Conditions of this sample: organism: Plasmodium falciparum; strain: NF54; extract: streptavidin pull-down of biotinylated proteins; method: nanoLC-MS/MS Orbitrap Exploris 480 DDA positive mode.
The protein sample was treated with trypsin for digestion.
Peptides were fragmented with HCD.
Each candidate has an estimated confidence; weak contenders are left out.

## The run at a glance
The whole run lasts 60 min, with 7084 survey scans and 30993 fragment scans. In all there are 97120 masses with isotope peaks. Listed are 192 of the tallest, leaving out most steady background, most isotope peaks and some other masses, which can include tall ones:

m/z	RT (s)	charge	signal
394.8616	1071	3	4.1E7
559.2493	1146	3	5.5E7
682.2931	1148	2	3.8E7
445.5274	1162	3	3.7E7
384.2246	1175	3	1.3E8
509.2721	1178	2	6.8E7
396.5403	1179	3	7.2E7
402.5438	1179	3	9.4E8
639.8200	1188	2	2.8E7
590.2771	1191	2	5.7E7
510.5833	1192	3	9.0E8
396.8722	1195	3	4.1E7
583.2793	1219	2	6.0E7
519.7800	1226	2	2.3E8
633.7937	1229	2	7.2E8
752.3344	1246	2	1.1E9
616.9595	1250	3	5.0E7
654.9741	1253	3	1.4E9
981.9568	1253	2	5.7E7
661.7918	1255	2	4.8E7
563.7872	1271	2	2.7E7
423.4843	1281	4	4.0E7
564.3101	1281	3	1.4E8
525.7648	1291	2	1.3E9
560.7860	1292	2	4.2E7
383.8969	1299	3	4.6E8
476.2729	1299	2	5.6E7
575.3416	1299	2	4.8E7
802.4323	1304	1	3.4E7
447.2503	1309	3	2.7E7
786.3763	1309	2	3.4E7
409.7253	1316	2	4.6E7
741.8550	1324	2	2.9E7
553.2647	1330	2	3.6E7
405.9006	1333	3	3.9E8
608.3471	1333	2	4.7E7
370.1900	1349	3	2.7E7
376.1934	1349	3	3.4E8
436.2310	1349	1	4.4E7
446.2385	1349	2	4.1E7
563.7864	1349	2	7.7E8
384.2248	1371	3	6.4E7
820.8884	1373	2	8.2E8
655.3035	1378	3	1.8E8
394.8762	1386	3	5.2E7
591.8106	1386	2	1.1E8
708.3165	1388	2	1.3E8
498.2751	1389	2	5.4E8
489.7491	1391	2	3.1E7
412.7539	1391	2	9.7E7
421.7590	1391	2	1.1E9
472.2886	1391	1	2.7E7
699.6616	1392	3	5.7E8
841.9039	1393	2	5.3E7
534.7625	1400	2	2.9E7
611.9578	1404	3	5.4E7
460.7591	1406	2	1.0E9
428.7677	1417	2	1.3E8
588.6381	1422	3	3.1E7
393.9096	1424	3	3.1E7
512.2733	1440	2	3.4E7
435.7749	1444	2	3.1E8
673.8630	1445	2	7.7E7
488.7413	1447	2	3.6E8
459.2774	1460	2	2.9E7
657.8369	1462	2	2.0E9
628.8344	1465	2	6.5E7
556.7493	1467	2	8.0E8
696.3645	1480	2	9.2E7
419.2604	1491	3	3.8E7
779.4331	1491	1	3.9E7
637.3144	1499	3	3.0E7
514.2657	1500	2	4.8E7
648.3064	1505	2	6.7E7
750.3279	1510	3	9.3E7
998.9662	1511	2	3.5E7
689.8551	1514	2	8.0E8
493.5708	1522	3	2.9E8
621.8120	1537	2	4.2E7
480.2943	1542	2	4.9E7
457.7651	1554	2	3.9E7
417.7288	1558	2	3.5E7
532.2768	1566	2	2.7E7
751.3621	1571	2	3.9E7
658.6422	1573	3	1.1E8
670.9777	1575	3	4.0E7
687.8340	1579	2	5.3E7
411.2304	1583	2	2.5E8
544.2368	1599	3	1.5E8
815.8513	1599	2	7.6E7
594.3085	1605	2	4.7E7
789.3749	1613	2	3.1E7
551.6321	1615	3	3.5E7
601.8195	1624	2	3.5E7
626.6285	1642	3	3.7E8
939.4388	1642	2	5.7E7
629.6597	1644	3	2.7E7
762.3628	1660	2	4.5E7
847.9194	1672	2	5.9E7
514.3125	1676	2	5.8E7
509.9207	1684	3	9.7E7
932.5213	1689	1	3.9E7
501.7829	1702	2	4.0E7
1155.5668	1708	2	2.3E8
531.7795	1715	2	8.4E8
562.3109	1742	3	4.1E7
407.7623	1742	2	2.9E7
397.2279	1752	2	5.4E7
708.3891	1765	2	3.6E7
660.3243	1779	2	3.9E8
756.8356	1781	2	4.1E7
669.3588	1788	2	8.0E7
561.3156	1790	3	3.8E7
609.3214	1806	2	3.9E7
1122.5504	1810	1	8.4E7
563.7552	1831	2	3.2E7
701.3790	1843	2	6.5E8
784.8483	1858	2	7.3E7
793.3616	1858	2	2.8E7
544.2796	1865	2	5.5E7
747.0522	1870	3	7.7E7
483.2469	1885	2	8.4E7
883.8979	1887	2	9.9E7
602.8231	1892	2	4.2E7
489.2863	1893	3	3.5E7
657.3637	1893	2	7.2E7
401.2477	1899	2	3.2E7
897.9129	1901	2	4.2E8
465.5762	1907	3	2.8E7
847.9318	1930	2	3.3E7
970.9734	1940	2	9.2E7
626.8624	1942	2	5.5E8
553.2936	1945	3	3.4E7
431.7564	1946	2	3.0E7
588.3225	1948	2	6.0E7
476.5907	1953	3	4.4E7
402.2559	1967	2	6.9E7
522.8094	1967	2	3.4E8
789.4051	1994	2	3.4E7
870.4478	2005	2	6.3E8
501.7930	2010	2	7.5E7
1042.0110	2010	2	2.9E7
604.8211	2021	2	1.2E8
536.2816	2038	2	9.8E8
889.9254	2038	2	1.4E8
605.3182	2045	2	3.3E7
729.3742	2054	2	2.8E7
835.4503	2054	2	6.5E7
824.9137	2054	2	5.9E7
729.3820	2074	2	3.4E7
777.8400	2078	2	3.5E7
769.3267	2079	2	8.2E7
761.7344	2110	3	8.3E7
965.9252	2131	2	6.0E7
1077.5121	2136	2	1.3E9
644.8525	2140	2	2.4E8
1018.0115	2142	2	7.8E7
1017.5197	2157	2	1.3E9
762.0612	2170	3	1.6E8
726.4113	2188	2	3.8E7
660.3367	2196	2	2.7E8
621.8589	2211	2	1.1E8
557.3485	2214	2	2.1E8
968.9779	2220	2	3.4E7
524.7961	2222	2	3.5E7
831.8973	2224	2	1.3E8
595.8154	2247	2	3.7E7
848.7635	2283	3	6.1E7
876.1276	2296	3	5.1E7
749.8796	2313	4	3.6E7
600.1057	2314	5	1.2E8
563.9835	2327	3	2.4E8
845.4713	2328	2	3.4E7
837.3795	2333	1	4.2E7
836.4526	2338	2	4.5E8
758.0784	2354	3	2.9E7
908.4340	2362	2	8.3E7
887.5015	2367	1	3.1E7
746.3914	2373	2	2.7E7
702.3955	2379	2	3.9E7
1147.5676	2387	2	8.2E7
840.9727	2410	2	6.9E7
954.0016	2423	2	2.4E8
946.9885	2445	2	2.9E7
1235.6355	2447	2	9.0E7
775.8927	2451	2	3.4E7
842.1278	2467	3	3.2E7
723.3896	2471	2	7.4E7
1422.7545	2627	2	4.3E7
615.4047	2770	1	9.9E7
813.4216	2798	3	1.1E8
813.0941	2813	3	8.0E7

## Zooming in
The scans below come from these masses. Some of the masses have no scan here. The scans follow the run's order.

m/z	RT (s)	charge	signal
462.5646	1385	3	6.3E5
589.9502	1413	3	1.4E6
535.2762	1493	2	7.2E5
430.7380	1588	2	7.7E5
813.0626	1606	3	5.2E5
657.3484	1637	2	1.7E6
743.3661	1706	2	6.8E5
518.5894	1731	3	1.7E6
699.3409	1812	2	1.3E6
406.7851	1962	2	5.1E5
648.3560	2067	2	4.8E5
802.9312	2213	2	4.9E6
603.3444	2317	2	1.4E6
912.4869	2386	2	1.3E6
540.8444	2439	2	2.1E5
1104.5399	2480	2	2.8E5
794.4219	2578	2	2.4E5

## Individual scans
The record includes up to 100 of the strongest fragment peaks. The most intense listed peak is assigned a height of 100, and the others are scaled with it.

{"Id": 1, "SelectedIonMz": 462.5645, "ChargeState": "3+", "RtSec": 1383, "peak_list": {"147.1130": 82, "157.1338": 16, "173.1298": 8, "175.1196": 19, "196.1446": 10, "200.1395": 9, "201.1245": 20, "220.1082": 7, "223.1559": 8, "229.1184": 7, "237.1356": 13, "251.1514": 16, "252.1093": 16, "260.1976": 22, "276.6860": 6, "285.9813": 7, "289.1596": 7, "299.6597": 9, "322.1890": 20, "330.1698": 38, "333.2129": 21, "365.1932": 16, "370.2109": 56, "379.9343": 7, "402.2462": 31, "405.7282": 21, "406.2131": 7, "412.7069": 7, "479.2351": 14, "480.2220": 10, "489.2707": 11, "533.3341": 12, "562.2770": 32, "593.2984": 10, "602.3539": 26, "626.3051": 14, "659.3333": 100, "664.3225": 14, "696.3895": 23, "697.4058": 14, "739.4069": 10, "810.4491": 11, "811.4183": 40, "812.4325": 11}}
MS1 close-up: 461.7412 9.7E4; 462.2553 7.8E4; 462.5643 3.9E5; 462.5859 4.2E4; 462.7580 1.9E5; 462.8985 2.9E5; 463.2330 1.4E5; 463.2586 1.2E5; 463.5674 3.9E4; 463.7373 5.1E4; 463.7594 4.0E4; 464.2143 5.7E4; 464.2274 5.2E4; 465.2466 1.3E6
ID: NIHNFTPC[+57.0215]LNR
How sure: 0.99
Other possibilities: none found
Marked peaks:
m/z 659.3333: y5
m/z 330.1698: y5(2+)
m/z 562.2770: y4
m/z 402.2462: y3
m/z 175.1196: y1
m/z 365.1932: b3
m/z 626.3051: b5
m/z 479.2351: b4
m/z 200.1395: a2
m/z 289.1596: y2
m/z 412.7069: b7(2+)

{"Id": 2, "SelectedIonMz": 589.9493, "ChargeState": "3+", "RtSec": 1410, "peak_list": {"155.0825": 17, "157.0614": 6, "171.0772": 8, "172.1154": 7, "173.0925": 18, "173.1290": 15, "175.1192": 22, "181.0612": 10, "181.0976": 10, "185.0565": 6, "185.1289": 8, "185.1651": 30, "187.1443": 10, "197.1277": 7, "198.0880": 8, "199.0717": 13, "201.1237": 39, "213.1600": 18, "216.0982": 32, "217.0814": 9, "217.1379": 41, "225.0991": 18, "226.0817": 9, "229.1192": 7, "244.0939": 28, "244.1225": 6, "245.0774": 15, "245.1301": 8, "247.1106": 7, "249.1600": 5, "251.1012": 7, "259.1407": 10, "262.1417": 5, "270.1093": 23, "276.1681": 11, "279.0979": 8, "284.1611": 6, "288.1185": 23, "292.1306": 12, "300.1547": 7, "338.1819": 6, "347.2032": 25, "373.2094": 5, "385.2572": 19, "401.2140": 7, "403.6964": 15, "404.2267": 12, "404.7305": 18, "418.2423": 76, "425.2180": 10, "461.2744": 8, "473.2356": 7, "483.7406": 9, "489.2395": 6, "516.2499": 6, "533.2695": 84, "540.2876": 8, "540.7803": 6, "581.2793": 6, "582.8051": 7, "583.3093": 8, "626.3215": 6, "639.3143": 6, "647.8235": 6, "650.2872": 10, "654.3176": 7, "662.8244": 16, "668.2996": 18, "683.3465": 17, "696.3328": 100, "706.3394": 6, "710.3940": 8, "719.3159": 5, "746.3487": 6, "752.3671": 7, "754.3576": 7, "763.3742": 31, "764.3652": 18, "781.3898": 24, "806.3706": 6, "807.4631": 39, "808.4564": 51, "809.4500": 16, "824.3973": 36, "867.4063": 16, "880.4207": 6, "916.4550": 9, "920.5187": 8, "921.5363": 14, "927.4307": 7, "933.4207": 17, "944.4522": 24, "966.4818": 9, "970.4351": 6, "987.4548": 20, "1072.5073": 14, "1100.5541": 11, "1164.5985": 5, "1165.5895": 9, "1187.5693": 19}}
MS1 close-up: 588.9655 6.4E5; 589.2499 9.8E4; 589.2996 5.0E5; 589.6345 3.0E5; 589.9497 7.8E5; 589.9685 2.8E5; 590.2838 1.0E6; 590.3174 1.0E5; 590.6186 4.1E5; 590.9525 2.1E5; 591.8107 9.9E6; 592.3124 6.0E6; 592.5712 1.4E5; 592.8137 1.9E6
ID: NELSHSLYQYDAATR
How sure: 0.99
Other possibilities: none found
Marked peaks:
m/z 696.3328: y6
m/z 533.2695: y5
m/z 418.2423: y4
m/z 201.1237: int(LS)
m/z 824.3973: y7
m/z 216.0982: a2
m/z 763.3742: b7-H2O
m/z 244.0939: b2
m/z 347.2032: y3
m/z 944.4522: b8
m/z 781.3898: b7
m/z 175.1192: y1
m/z 987.4548: y8
m/z 1187.5693: y10
m/z 173.0925: int(AT)
m/z 764.3652: b7-NH3
m/z 668.2996: b6
m/z 225.0991: int(SH)
m/z 155.0825: int(AT-H2O)
m/z 662.8244: y11(2+)
m/z 403.6964: y7-H2O(2+)
m/z 173.1290: int(LS-CO)
m/z 1072.5073: b9
m/z 292.1306: int(YQ)
m/z 1100.5541: y9
m/z 276.1681: y2
m/z 259.1407: y2-NH3
m/z 425.2180: int(LSHS)
m/z 650.2872: b6-H2O
m/z 916.4550: a8
m/z 226.0817: b2-H2O
m/z 279.0979: int(YD)
m/z 251.1012: int(YD-CO)
m/z 927.4307: b8-NH3
m/z 754.3576: y13-NH3(2+)
m/z 401.2140: y4-NH3
m/z 338.1819: int(LSH)
m/z 706.3394: y12(2+)
m/z 581.2793: b5
m/z 806.3706: y7-H2O
m/z 516.2499: y5-NH3
m/z 970.4351: y8-NH3

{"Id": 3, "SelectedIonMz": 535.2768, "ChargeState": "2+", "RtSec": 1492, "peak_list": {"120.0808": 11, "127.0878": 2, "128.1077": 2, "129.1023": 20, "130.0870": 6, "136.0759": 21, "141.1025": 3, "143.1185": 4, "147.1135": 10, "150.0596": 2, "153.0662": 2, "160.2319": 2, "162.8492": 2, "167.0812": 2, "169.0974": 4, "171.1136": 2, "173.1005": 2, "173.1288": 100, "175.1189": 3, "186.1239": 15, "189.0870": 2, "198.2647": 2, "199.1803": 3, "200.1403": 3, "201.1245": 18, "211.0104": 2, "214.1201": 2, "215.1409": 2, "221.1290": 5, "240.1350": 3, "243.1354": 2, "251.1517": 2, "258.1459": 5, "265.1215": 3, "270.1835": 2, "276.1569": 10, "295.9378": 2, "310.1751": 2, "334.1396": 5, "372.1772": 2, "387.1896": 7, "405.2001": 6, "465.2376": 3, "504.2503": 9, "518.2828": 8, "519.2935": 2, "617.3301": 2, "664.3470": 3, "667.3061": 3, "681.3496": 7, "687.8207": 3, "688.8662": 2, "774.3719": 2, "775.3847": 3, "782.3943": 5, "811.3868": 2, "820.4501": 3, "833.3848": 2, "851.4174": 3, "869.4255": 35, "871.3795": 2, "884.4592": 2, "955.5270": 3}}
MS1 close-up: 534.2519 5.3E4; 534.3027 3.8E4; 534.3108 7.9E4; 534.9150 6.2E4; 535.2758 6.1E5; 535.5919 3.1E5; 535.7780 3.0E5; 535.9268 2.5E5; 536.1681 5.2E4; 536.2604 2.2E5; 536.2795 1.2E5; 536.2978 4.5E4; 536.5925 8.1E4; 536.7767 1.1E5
ID: SLSTYLEEK
How sure: 0.99
Other possibilities: none found
Marked peaks:
m/z 173.1288: a2
m/z 869.4255: y7
m/z 136.0759: imm. Y
m/z 129.1023: y1-H2O
m/z 201.1245: b2
m/z 147.1135: y1
m/z 276.1569: y2
m/z 518.2828: y4
m/z 681.3496: y5
m/z 387.1896: y3-H2O
m/z 130.0870: y1-NH3
m/z 405.2001: y3
m/z 258.1459: y2-H2O
m/z 782.3943: y6
m/z 465.2376: int(LSTY)
m/z 265.1215: int(TY)
m/z 851.4174: y7-H2O
m/z 243.1354: int(LE)
m/z 189.0870: int(ST)
m/z 372.1772: int(LEE)
m/z 215.1409: int(LE-CO)

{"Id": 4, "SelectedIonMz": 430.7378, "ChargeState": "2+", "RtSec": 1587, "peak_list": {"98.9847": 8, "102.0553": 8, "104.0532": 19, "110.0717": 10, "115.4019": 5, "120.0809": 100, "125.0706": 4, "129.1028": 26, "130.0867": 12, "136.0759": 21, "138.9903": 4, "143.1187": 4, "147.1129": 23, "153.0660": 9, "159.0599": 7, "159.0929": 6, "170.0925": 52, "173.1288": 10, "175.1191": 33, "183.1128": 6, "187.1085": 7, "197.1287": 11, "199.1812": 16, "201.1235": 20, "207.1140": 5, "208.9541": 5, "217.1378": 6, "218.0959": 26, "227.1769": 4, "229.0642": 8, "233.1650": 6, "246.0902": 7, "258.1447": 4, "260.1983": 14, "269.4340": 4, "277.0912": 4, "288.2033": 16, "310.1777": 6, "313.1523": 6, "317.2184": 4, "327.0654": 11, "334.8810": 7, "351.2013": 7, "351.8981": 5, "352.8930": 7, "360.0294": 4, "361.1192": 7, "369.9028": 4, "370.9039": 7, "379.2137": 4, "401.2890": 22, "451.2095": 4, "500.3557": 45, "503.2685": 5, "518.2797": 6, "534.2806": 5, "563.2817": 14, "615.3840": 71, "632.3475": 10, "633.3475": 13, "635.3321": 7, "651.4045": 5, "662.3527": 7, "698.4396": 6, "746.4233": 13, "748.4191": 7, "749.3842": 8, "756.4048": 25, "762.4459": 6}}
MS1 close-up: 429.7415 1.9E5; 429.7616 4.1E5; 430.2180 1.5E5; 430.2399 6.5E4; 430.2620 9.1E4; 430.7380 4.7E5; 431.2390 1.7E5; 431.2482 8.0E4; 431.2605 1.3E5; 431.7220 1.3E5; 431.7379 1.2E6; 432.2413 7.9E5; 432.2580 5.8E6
ID: NMDVILR
How sure: 0.99
Other possibilities: none found
Marked peaks:
m/z 615.3840: y5
m/z 500.3557: y4
m/z 175.1191: y1
m/z 218.0959: a2
m/z 401.2890: y3
m/z 104.0532: imm. M
m/z 288.2033: y2
m/z 746.4233: y6
m/z 229.0642: b2-NH3
m/z 361.1192: b3
m/z 246.0902: b2
Likely co-fragmented peptide: LSVPDGFK/2 at m/z 431.74, with y1 147.1129, b2 201.1235, y3 351.2013, y5 563.2817, y6 662.3527, y7 749.3842

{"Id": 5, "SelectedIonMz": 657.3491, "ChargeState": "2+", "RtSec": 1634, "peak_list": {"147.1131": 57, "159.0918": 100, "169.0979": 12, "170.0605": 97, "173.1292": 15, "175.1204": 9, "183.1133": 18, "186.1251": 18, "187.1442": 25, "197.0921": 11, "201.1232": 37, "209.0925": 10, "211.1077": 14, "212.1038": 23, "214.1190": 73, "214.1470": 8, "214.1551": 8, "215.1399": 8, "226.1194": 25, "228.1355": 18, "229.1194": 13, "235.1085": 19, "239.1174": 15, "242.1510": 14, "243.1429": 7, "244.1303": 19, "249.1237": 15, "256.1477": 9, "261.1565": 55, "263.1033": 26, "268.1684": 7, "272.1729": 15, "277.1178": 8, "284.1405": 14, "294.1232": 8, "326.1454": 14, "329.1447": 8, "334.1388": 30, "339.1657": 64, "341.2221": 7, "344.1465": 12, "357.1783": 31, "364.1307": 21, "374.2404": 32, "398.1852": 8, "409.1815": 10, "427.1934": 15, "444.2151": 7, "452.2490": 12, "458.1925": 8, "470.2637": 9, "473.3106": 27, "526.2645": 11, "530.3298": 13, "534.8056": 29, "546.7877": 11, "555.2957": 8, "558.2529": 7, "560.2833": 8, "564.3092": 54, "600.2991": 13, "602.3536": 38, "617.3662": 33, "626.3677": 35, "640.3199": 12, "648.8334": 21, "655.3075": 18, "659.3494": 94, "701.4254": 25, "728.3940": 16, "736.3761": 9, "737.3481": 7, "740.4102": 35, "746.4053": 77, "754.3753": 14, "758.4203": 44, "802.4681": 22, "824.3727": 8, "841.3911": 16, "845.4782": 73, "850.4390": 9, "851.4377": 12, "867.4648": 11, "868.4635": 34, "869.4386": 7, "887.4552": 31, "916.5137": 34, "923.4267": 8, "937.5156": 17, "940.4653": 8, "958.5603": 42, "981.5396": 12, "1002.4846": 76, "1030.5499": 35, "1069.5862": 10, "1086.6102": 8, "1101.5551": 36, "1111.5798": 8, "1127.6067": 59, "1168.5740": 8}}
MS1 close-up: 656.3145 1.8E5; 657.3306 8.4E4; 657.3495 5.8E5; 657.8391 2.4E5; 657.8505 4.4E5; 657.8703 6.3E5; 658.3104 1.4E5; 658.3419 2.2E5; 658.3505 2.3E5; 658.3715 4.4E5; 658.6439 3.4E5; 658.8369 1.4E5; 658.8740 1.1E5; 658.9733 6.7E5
ID: WPNNTVEVLNK
How sure: 0.99
Other possibilities: none found
Marked peaks:
m/z 159.0918: imm. W
m/z 1127.6067: y10
m/z 147.1131: y1
m/z 261.1565: y2
m/z 564.3092: y10(2+)
m/z 602.3536: y5
m/z 1030.5499: y9
m/z 916.5137: y8
m/z 374.2404: y3
m/z 473.3106: y4
m/z 701.4254: y6
m/z 802.4681: y7
m/z 648.8334: parent-NH3(2+)
m/z 244.1303: y2-NH3
m/z 655.3075: int(PNNTVE)
m/z 841.3911: b7
m/z 427.1934: int(PNNT)
m/z 284.1405: b2
m/z 326.1454: int(PNN)
m/z 526.2645: int(PNNTV)
m/z 256.1477: a2
m/z 940.4653: b8
m/z 824.3727: b7-NH3
m/z 555.2957: y10-H2O(2+)
m/z 923.4267: b8-NH3
m/z 398.1852: b3
Likely co-fragmented peptide: VNVDEVGGEALGR/2 at m/z 657.84, with y1 175.1204, b2 214.1190, y7 659.3494, y8 758.4203, y10 1002.4846, y11 1101.5551

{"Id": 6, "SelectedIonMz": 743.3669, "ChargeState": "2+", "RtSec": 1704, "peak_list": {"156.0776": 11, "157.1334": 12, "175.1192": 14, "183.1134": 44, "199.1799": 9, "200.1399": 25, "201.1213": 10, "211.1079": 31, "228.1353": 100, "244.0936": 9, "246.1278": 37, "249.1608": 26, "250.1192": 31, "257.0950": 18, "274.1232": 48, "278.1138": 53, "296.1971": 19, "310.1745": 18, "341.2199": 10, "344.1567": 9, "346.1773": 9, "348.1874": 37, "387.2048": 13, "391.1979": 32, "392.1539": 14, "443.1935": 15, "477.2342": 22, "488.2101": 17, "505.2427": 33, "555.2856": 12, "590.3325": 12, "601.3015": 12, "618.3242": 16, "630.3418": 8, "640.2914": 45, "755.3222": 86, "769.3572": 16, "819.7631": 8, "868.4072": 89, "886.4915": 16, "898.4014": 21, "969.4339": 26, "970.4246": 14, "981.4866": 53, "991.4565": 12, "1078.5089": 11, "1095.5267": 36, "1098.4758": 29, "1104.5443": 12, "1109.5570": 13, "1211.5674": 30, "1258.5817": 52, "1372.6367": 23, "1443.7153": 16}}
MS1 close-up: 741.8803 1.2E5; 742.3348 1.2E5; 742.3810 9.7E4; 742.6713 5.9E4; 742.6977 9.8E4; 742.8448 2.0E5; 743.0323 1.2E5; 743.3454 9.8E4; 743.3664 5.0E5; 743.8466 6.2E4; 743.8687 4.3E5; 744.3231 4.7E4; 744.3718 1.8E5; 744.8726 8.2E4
ID: INYNLIDYENSK
How sure: 0.99
Other possibilities: none found
Marked peaks:
m/z 228.1353: b2
m/z 868.4072: y7
m/z 755.3222: y6
m/z 278.1138: int(NY)
m/z 981.4866: y8
m/z 1258.5817: y10
m/z 640.2914: y5
m/z 348.1874: y3
m/z 1095.5267: y9
m/z 505.2427: b4
m/z 391.1979: b3
m/z 250.1192: int(NY-CO)
m/z 211.1079: b2-NH3
m/z 200.1399: a2
m/z 1372.6367: y11
m/z 477.2342: y4
m/z 488.2101: b4-NH3
m/z 618.3242: b5
m/z 392.1539: int(NYN)
m/z 590.3325: a5
m/z 601.3015: b5-NH3
m/z 1078.5089: y9-NH3
m/z 341.2199: int(NLI)
m/z 244.0936: int(EN)

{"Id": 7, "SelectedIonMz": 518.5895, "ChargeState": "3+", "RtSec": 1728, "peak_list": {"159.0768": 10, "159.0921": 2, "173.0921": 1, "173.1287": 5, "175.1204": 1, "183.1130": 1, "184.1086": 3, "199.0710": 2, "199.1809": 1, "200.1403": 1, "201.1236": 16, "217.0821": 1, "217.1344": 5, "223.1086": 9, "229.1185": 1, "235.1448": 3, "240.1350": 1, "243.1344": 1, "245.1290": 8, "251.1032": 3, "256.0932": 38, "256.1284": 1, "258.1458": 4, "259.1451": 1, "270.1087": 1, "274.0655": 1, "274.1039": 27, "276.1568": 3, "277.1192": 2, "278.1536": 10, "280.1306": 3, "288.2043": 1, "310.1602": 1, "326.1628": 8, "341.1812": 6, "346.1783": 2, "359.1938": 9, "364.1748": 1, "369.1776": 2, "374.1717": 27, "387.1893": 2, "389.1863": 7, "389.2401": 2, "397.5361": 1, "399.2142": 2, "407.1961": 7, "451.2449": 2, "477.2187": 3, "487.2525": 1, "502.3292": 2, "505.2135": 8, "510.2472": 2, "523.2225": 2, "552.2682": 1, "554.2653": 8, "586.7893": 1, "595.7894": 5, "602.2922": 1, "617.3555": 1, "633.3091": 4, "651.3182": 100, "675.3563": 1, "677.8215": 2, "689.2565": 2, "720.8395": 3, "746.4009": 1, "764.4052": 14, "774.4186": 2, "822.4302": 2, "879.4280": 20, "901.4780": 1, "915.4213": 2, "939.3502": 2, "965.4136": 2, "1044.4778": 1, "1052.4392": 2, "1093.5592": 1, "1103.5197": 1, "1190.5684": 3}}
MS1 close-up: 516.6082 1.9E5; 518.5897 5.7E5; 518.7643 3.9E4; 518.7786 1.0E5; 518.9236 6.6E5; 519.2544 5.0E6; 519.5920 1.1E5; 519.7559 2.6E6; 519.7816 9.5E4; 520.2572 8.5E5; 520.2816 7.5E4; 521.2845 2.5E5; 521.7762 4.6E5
ID: ISYSSDHFDLLEK
How sure: 0.99
Other possibilities: none found
Marked peaks:
m/z 201.1236: b2
m/z 764.4052: y6
m/z 595.7894: y10(2+)
m/z 173.1287: a2
m/z 258.1458: y2-H2O
m/z 1190.5684: y10
m/z 276.1568: y2
m/z 720.8395: y12(2+)
m/z 1052.4392: b9
m/z 346.1783: b3-H2O
m/z 389.2401: y3
m/z 502.3292: y4
m/z 451.2449: y7(2+)
m/z 901.4780: y7
m/z 183.1130: b2-H2O
m/z 746.4009: y6-H2O
m/z 1103.5197: y9
m/z 586.7893: y10-H2O(2+)
m/z 617.3555: y5
m/z 552.2682: y9(2+)
Likely co-fragmented peptide: GTDIPFEMK/2 at m/z 519.25, with b2 159.0768, b3 274.1039, y2 278.1536, b4 387.1893, y3 407.1961, y4 554.2653, y5 651.3182, y7 879.4280

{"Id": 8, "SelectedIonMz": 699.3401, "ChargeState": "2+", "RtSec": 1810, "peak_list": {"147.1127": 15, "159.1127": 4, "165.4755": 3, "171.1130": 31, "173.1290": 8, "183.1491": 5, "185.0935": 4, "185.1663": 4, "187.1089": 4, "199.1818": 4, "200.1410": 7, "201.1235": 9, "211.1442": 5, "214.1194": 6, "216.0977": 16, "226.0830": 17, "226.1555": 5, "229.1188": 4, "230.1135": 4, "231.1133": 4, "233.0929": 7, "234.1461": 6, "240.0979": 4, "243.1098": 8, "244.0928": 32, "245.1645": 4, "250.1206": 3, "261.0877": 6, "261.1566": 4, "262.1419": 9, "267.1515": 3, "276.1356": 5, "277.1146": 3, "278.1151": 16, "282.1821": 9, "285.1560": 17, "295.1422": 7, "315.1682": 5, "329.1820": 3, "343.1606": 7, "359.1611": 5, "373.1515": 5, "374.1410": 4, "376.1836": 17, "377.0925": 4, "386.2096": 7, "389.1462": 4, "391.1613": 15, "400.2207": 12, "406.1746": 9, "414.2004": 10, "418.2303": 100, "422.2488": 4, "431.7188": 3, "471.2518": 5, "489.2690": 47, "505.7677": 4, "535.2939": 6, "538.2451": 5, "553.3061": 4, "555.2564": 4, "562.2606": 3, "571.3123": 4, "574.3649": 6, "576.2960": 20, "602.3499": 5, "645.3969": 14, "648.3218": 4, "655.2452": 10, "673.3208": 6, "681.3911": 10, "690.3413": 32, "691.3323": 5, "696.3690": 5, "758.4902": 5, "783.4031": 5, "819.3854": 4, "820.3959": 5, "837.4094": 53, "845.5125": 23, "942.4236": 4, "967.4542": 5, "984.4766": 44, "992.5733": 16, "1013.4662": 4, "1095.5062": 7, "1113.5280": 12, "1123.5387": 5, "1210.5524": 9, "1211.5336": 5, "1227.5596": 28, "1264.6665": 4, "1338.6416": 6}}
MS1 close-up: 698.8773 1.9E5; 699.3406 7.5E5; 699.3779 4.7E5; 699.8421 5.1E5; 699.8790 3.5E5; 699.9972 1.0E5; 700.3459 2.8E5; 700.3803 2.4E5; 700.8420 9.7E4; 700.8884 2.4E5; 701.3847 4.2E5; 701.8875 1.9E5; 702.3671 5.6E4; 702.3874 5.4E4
ID: AVNEFFNSLNDK
How sure: 0.99
Other possibilities: none found
Marked peaks:
m/z 837.4094: y7
m/z 489.2690: y4
m/z 984.4766: y8
m/z 690.3413: y6
m/z 171.1130: b2
m/z 1227.5596: y10
m/z 576.2960: y5
m/z 376.1836: y3
m/z 285.1560: b3
m/z 147.1127: y1
m/z 391.1613: int(NEF)
m/z 1113.5280: y9
m/z 414.2004: b4
m/z 262.1419: y2
m/z 1210.5524: y10-NH3
m/z 343.1606: int(VNE)
m/z 1095.5062: y9-H2O
m/z 673.3208: y6-NH3
m/z 820.3959: y7-NH3
m/z 359.1611: y3-NH3
m/z 967.4542: y8-NH3
m/z 373.1515: int(NEF-H2O)
m/z 315.1682: int(NSL)
m/z 471.2518: y4-H2O
m/z 819.3854: y7-H2O
Likely co-fragmented peptide: YNQFSLATQVVK/2 at m/z 699.38, with b2 278.1151, b3 406.1746, y6 645.3969, y8 845.5125, y9 992.5733

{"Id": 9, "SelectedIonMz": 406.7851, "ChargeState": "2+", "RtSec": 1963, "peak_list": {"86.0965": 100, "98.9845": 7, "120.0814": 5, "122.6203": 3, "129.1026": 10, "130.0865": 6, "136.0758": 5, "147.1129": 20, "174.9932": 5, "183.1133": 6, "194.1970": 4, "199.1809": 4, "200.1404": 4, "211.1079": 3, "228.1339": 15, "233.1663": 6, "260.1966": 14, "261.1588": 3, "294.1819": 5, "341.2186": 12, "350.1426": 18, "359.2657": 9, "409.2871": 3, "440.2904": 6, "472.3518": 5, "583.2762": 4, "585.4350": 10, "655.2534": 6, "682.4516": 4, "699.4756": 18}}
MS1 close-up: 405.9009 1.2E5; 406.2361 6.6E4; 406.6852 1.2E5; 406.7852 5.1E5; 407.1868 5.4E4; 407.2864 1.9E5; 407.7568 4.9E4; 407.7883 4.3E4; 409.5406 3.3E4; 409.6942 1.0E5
ID: INLIVIK
How sure: 0.90
Other possibilities: LNIIVIK, 0.05
The I/L forms fit the peaks equally well.
Marked peaks (first sequence):
m/z 86.0965: imm. L/I
m/z 147.1129: y1
m/z 699.4756: y6
m/z 228.1339: b2
m/z 260.1966: y2
m/z 341.2186: b3
m/z 585.4350: y5
m/z 129.1026: y1-H2O
m/z 359.2657: y3
m/z 440.2904: int(NLIV)
m/z 130.0865: y1-NH3
m/z 472.3518: y4
m/z 200.1404: a2
m/z 682.4516: y6-NH3
m/z 211.1079: b2-NH3

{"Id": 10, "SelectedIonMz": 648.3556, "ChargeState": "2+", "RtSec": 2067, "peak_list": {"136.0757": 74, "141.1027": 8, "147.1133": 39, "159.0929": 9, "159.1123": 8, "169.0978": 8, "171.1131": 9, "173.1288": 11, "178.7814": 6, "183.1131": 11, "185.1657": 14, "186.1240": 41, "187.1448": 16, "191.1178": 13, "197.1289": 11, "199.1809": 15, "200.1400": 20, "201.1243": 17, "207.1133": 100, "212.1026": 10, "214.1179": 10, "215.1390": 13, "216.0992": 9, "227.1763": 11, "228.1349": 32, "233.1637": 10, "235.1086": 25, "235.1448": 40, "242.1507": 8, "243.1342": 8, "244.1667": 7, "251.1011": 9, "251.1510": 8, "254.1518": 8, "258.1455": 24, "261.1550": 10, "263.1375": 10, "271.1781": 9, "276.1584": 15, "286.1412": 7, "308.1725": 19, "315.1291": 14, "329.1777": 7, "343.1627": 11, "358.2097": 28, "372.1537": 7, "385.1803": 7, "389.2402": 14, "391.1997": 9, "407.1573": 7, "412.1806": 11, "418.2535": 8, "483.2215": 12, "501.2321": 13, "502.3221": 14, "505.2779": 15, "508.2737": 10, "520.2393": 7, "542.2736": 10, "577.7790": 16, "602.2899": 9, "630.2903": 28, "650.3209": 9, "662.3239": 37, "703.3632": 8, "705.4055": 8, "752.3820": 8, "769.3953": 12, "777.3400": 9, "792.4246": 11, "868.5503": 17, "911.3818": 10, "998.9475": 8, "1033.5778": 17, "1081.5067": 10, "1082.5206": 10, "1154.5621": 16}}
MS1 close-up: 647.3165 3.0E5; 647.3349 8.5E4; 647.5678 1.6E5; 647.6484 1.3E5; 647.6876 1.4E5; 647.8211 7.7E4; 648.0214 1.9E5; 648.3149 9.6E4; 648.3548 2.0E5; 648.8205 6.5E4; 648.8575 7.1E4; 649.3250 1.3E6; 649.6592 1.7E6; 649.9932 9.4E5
ID: YVQLSSLFPNK
How sure: 0.99
Other possibilities: none found
Marked peaks:
m/z 136.0757: imm. Y
m/z 235.1448: a2
m/z 147.1133: y1
m/z 358.2097: y3
m/z 1033.5778: y9
m/z 505.2779: y4
m/z 792.4246: y7
m/z 261.1550: y2
m/z 508.2737: y9-H2O(2+)
m/z 263.1375: b2
m/z 391.1997: b3
m/z 705.4055: y6

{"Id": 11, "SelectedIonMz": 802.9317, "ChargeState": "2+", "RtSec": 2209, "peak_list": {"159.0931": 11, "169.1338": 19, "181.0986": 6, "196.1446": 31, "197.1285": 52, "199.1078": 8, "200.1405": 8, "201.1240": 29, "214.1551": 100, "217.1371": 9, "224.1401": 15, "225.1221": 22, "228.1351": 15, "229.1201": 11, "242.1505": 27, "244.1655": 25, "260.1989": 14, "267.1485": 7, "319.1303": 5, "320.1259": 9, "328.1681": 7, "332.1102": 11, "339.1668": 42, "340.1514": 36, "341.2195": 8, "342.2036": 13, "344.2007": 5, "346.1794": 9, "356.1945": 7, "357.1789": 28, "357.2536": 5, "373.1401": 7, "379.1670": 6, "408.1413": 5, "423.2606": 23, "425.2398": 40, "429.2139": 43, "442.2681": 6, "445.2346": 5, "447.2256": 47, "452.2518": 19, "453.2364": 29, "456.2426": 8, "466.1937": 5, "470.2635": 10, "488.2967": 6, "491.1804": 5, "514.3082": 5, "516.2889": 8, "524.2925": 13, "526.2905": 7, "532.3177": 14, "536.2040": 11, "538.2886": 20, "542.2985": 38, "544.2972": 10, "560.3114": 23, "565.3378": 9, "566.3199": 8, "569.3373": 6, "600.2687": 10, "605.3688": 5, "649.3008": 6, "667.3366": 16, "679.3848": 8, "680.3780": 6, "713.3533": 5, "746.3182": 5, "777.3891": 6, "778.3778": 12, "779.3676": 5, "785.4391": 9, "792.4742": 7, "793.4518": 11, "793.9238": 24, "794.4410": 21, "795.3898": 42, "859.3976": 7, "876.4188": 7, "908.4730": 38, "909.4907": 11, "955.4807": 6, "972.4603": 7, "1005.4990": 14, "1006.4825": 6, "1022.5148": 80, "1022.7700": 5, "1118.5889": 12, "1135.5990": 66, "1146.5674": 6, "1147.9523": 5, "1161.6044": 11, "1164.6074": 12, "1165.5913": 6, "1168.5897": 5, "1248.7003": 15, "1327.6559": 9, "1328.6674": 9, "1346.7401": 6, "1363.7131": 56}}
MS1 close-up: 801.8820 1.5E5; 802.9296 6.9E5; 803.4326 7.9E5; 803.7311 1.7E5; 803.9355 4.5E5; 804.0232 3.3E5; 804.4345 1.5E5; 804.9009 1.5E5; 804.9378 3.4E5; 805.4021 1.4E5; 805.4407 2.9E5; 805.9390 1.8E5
ID: QIDILNIQEDYIK
How sure: 0.99
Other possibilities: none found
Marked peaks:
m/z 214.1551: a2
m/z 1022.5148: y8
m/z 1135.5990: y9
m/z 1363.7131: y11
m/z 339.1668: b3-H2O
m/z 795.3898: y6
m/z 908.4730: y7
m/z 340.1514: b3-NH3
m/z 453.2364: b4-NH3
m/z 201.1240: int(ID-CO)
m/z 357.1789: b3
m/z 242.1505: b2
m/z 793.9238: parent-H2O(2+)
m/z 423.2606: y3
m/z 225.1221: b2-NH3
m/z 538.2886: y4
m/z 452.2518: b4-H2O
m/z 667.3366: y5
m/z 1248.7003: y10
m/z 228.1351: int(LN)
m/z 224.1401: b2-H2O
m/z 1005.4990: y8-NH3
m/z 260.1989: y2
m/z 342.2036: int(IDI)
m/z 1164.6074: b10-H2O
m/z 1118.5889: y9-NH3
m/z 229.1201: int(ID)
m/z 536.2040: int(QEDY)
m/z 793.4518: b7-NH3
m/z 470.2635: b4
m/z 565.3378: b5-H2O
m/z 1328.6674: b11-H2O+i
m/z 1327.6559: b11-H2O
m/z 456.2426: int(DILN)
m/z 679.3848: b6-H2O
m/z 341.2195: int(ILN)
m/z 566.3199: b5-NH3
m/z 200.1405: int(LN-CO)
m/z 792.4742: b7-H2O
m/z 356.1945: int(NIQ)
m/z 777.3891: y6-H2O
m/z 442.2681: a4
m/z 1165.5913: b10-NH3
m/z 408.1413: int(EDY)

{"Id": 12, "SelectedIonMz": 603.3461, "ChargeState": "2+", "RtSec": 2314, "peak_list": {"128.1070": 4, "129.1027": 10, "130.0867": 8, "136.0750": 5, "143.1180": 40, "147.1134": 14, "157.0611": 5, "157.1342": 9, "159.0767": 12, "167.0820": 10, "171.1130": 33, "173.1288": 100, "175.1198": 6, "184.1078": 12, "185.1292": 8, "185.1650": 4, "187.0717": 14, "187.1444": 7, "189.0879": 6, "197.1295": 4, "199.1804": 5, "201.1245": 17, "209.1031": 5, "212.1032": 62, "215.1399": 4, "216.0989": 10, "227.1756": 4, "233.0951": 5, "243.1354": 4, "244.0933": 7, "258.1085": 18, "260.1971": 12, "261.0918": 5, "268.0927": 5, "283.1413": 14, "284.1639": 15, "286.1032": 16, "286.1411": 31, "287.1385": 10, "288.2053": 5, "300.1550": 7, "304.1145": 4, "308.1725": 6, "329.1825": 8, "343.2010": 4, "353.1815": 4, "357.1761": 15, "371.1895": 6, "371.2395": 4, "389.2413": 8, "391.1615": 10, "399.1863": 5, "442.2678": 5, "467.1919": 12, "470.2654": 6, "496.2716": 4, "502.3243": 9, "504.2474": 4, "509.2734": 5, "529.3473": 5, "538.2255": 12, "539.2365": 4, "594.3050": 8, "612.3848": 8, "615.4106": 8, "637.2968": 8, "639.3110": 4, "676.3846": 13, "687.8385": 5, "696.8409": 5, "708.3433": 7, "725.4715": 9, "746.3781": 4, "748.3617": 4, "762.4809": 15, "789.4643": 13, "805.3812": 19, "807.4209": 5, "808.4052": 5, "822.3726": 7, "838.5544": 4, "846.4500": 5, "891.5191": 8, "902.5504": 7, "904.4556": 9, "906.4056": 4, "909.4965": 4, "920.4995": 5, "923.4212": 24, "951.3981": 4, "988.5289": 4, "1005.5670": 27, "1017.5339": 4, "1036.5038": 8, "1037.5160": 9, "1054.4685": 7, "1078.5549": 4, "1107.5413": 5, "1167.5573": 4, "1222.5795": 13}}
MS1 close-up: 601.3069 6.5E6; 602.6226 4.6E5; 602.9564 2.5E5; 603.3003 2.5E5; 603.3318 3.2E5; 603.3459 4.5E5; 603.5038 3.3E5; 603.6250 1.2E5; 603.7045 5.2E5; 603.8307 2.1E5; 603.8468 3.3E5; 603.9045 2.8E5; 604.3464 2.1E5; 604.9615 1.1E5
ID: SINEFLLELK
How sure: 0.99
Other possibilities: none found
Marked peaks:
m/z 173.1288: a2
m/z 1005.5670: y8
m/z 201.1245: b2
m/z 762.4809: y6
m/z 357.1761: int(INE)
m/z 147.1134: y1
m/z 260.1971: y2
m/z 391.1615: int(NEF)
m/z 129.1027: y1-H2O
m/z 502.3243: y4
m/z 615.4106: y5
m/z 389.2413: y3
m/z 891.5191: y7
m/z 130.0867: y1-NH3
m/z 504.2474: int(INEF)

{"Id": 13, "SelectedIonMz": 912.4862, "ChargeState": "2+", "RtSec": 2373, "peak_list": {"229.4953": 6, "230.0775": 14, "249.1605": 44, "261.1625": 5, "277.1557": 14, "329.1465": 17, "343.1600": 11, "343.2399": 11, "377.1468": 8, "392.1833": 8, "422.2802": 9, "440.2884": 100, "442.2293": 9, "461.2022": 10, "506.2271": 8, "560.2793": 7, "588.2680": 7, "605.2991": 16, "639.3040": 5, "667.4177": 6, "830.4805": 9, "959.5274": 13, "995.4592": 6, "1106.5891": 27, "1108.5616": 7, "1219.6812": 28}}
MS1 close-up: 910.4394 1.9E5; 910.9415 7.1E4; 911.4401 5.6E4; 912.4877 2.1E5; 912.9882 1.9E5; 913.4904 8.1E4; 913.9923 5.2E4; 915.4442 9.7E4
ID: YIDNVLFEYNLPPVK
How sure: 0.99
Other possibilities: none found
Marked peaks:
m/z 440.2884: y4
m/z 249.1605: a2
m/z 1219.6812: y10
m/z 1106.5891: y9
m/z 329.1465: int(DNV)
m/z 605.2991: b5
m/z 230.0775: int(DN)
m/z 277.1557: b2
m/z 959.5274: y8
m/z 343.2399: y3
m/z 343.1600: int(IDN)
m/z 442.2293: int(IDNV)
m/z 422.2802: y4-H2O
m/z 830.4805: y7
m/z 506.2271: b4
m/z 392.1833: b3
m/z 588.2680: b5-NH3
m/z 667.4177: y6
m/z 261.1625: int(LF)

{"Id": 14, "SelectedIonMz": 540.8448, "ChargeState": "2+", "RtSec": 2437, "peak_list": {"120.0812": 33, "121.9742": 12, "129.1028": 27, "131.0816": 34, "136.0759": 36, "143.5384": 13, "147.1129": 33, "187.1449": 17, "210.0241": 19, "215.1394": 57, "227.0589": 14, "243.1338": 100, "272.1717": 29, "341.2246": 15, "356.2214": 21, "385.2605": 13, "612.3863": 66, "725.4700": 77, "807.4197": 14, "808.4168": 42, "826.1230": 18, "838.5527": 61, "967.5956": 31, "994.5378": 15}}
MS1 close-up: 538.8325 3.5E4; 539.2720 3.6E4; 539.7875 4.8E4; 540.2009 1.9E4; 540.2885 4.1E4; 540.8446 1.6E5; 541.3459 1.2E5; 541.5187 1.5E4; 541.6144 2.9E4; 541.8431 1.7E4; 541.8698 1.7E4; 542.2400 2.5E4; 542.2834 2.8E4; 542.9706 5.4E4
ID: IEILNLLPR
How sure: 0.99
Other possibilities: none found
Marked peaks:
m/z 243.1338: b2
m/z 725.4700: y6
m/z 612.3863: y5
m/z 838.5527: y7
m/z 215.1394: a2
m/z 967.5956: y8
m/z 272.1717: y2
m/z 356.2214: b3
m/z 385.2605: y3

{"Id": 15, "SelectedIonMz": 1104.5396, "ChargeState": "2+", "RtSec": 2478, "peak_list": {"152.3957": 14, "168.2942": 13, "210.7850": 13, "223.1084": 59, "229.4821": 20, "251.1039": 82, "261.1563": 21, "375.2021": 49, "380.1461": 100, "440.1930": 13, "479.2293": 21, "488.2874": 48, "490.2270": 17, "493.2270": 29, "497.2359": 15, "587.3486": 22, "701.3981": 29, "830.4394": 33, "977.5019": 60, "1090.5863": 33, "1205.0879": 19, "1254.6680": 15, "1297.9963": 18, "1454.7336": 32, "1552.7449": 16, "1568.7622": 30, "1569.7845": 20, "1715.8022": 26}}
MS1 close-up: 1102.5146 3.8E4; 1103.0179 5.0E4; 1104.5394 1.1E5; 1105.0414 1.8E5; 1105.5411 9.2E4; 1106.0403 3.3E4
ID: SYELFNSNYIFENVINNK
How sure: 0.99
Other possibilities: none found
Marked peaks:
m/z 380.1461: b3
m/z 251.1039: b2
m/z 977.5019: y8
m/z 223.1084: a2
m/z 375.2021: y3
m/z 488.2874: y4
m/z 830.4394: y7
m/z 1090.5863: y9
m/z 1454.7336: y12
m/z 1568.7622: y13
m/z 493.2270: b4
m/z 701.3981: y6
m/z 587.3486: y5
m/z 261.1563: y2
m/z 490.2270: int(FENV)

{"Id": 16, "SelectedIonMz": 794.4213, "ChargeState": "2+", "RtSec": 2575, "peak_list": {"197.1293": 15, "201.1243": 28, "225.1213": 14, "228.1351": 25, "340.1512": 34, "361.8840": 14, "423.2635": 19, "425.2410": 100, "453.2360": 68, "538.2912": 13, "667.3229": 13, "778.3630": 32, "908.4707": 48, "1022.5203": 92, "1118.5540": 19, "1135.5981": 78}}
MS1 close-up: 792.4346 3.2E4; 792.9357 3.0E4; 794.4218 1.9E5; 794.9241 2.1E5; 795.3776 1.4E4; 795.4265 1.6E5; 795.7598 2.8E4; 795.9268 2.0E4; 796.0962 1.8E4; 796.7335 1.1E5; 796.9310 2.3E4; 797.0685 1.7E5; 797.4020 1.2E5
Against scan 11, this peptide measures about 17.02 Da lighter. Recurring here: that scan's y3, y4, y5, y7, y8 and y9. Shifted by that mass: scan 11's b3 to 340.1512, b4 to 453.2360.
ID: [-17.0265]-QIDILNIQEDYIK
How sure: 0.99
Other possibilities: none found
Marked peaks:
m/z 425.2410: a4
m/z 1022.5203: y8
m/z 1135.5981: y9
m/z 453.2360: b4
m/z 908.4707: y7
m/z 340.1512: b3
m/z 778.3630: y6-NH3
m/z 228.1351: int(LN)
m/z 1118.5540: y9-NH3
m/z 423.2635: y3
m/z 197.1293: a2
m/z 225.1213: b2
m/z 538.2912: y4
m/z 667.3229: y5

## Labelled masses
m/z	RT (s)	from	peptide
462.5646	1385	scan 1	NIHNFTPC[+57.0215]LNR
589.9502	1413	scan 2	NELSHSLYQYDAATR
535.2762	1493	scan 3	SLSTYLEEK
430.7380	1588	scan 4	NMDVILR
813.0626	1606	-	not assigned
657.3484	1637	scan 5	WPNNTVEVLNK
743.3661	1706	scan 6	INYNLIDYENSK
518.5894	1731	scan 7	ISYSSDHFDLLEK
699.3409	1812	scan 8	AVNEFFNSLNDK
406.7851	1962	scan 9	INLIVIK
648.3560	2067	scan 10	YVQLSSLFPNK
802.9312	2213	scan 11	QIDILNIQEDYIK
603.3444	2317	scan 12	SINEFLLELK
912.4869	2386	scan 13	YIDNVLFEYNLPPVK
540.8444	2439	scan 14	IEILNLLPR
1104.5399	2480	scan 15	SYELFNSNYIFENVINNK
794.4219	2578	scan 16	[-17.0265]-QIDILNIQEDYIK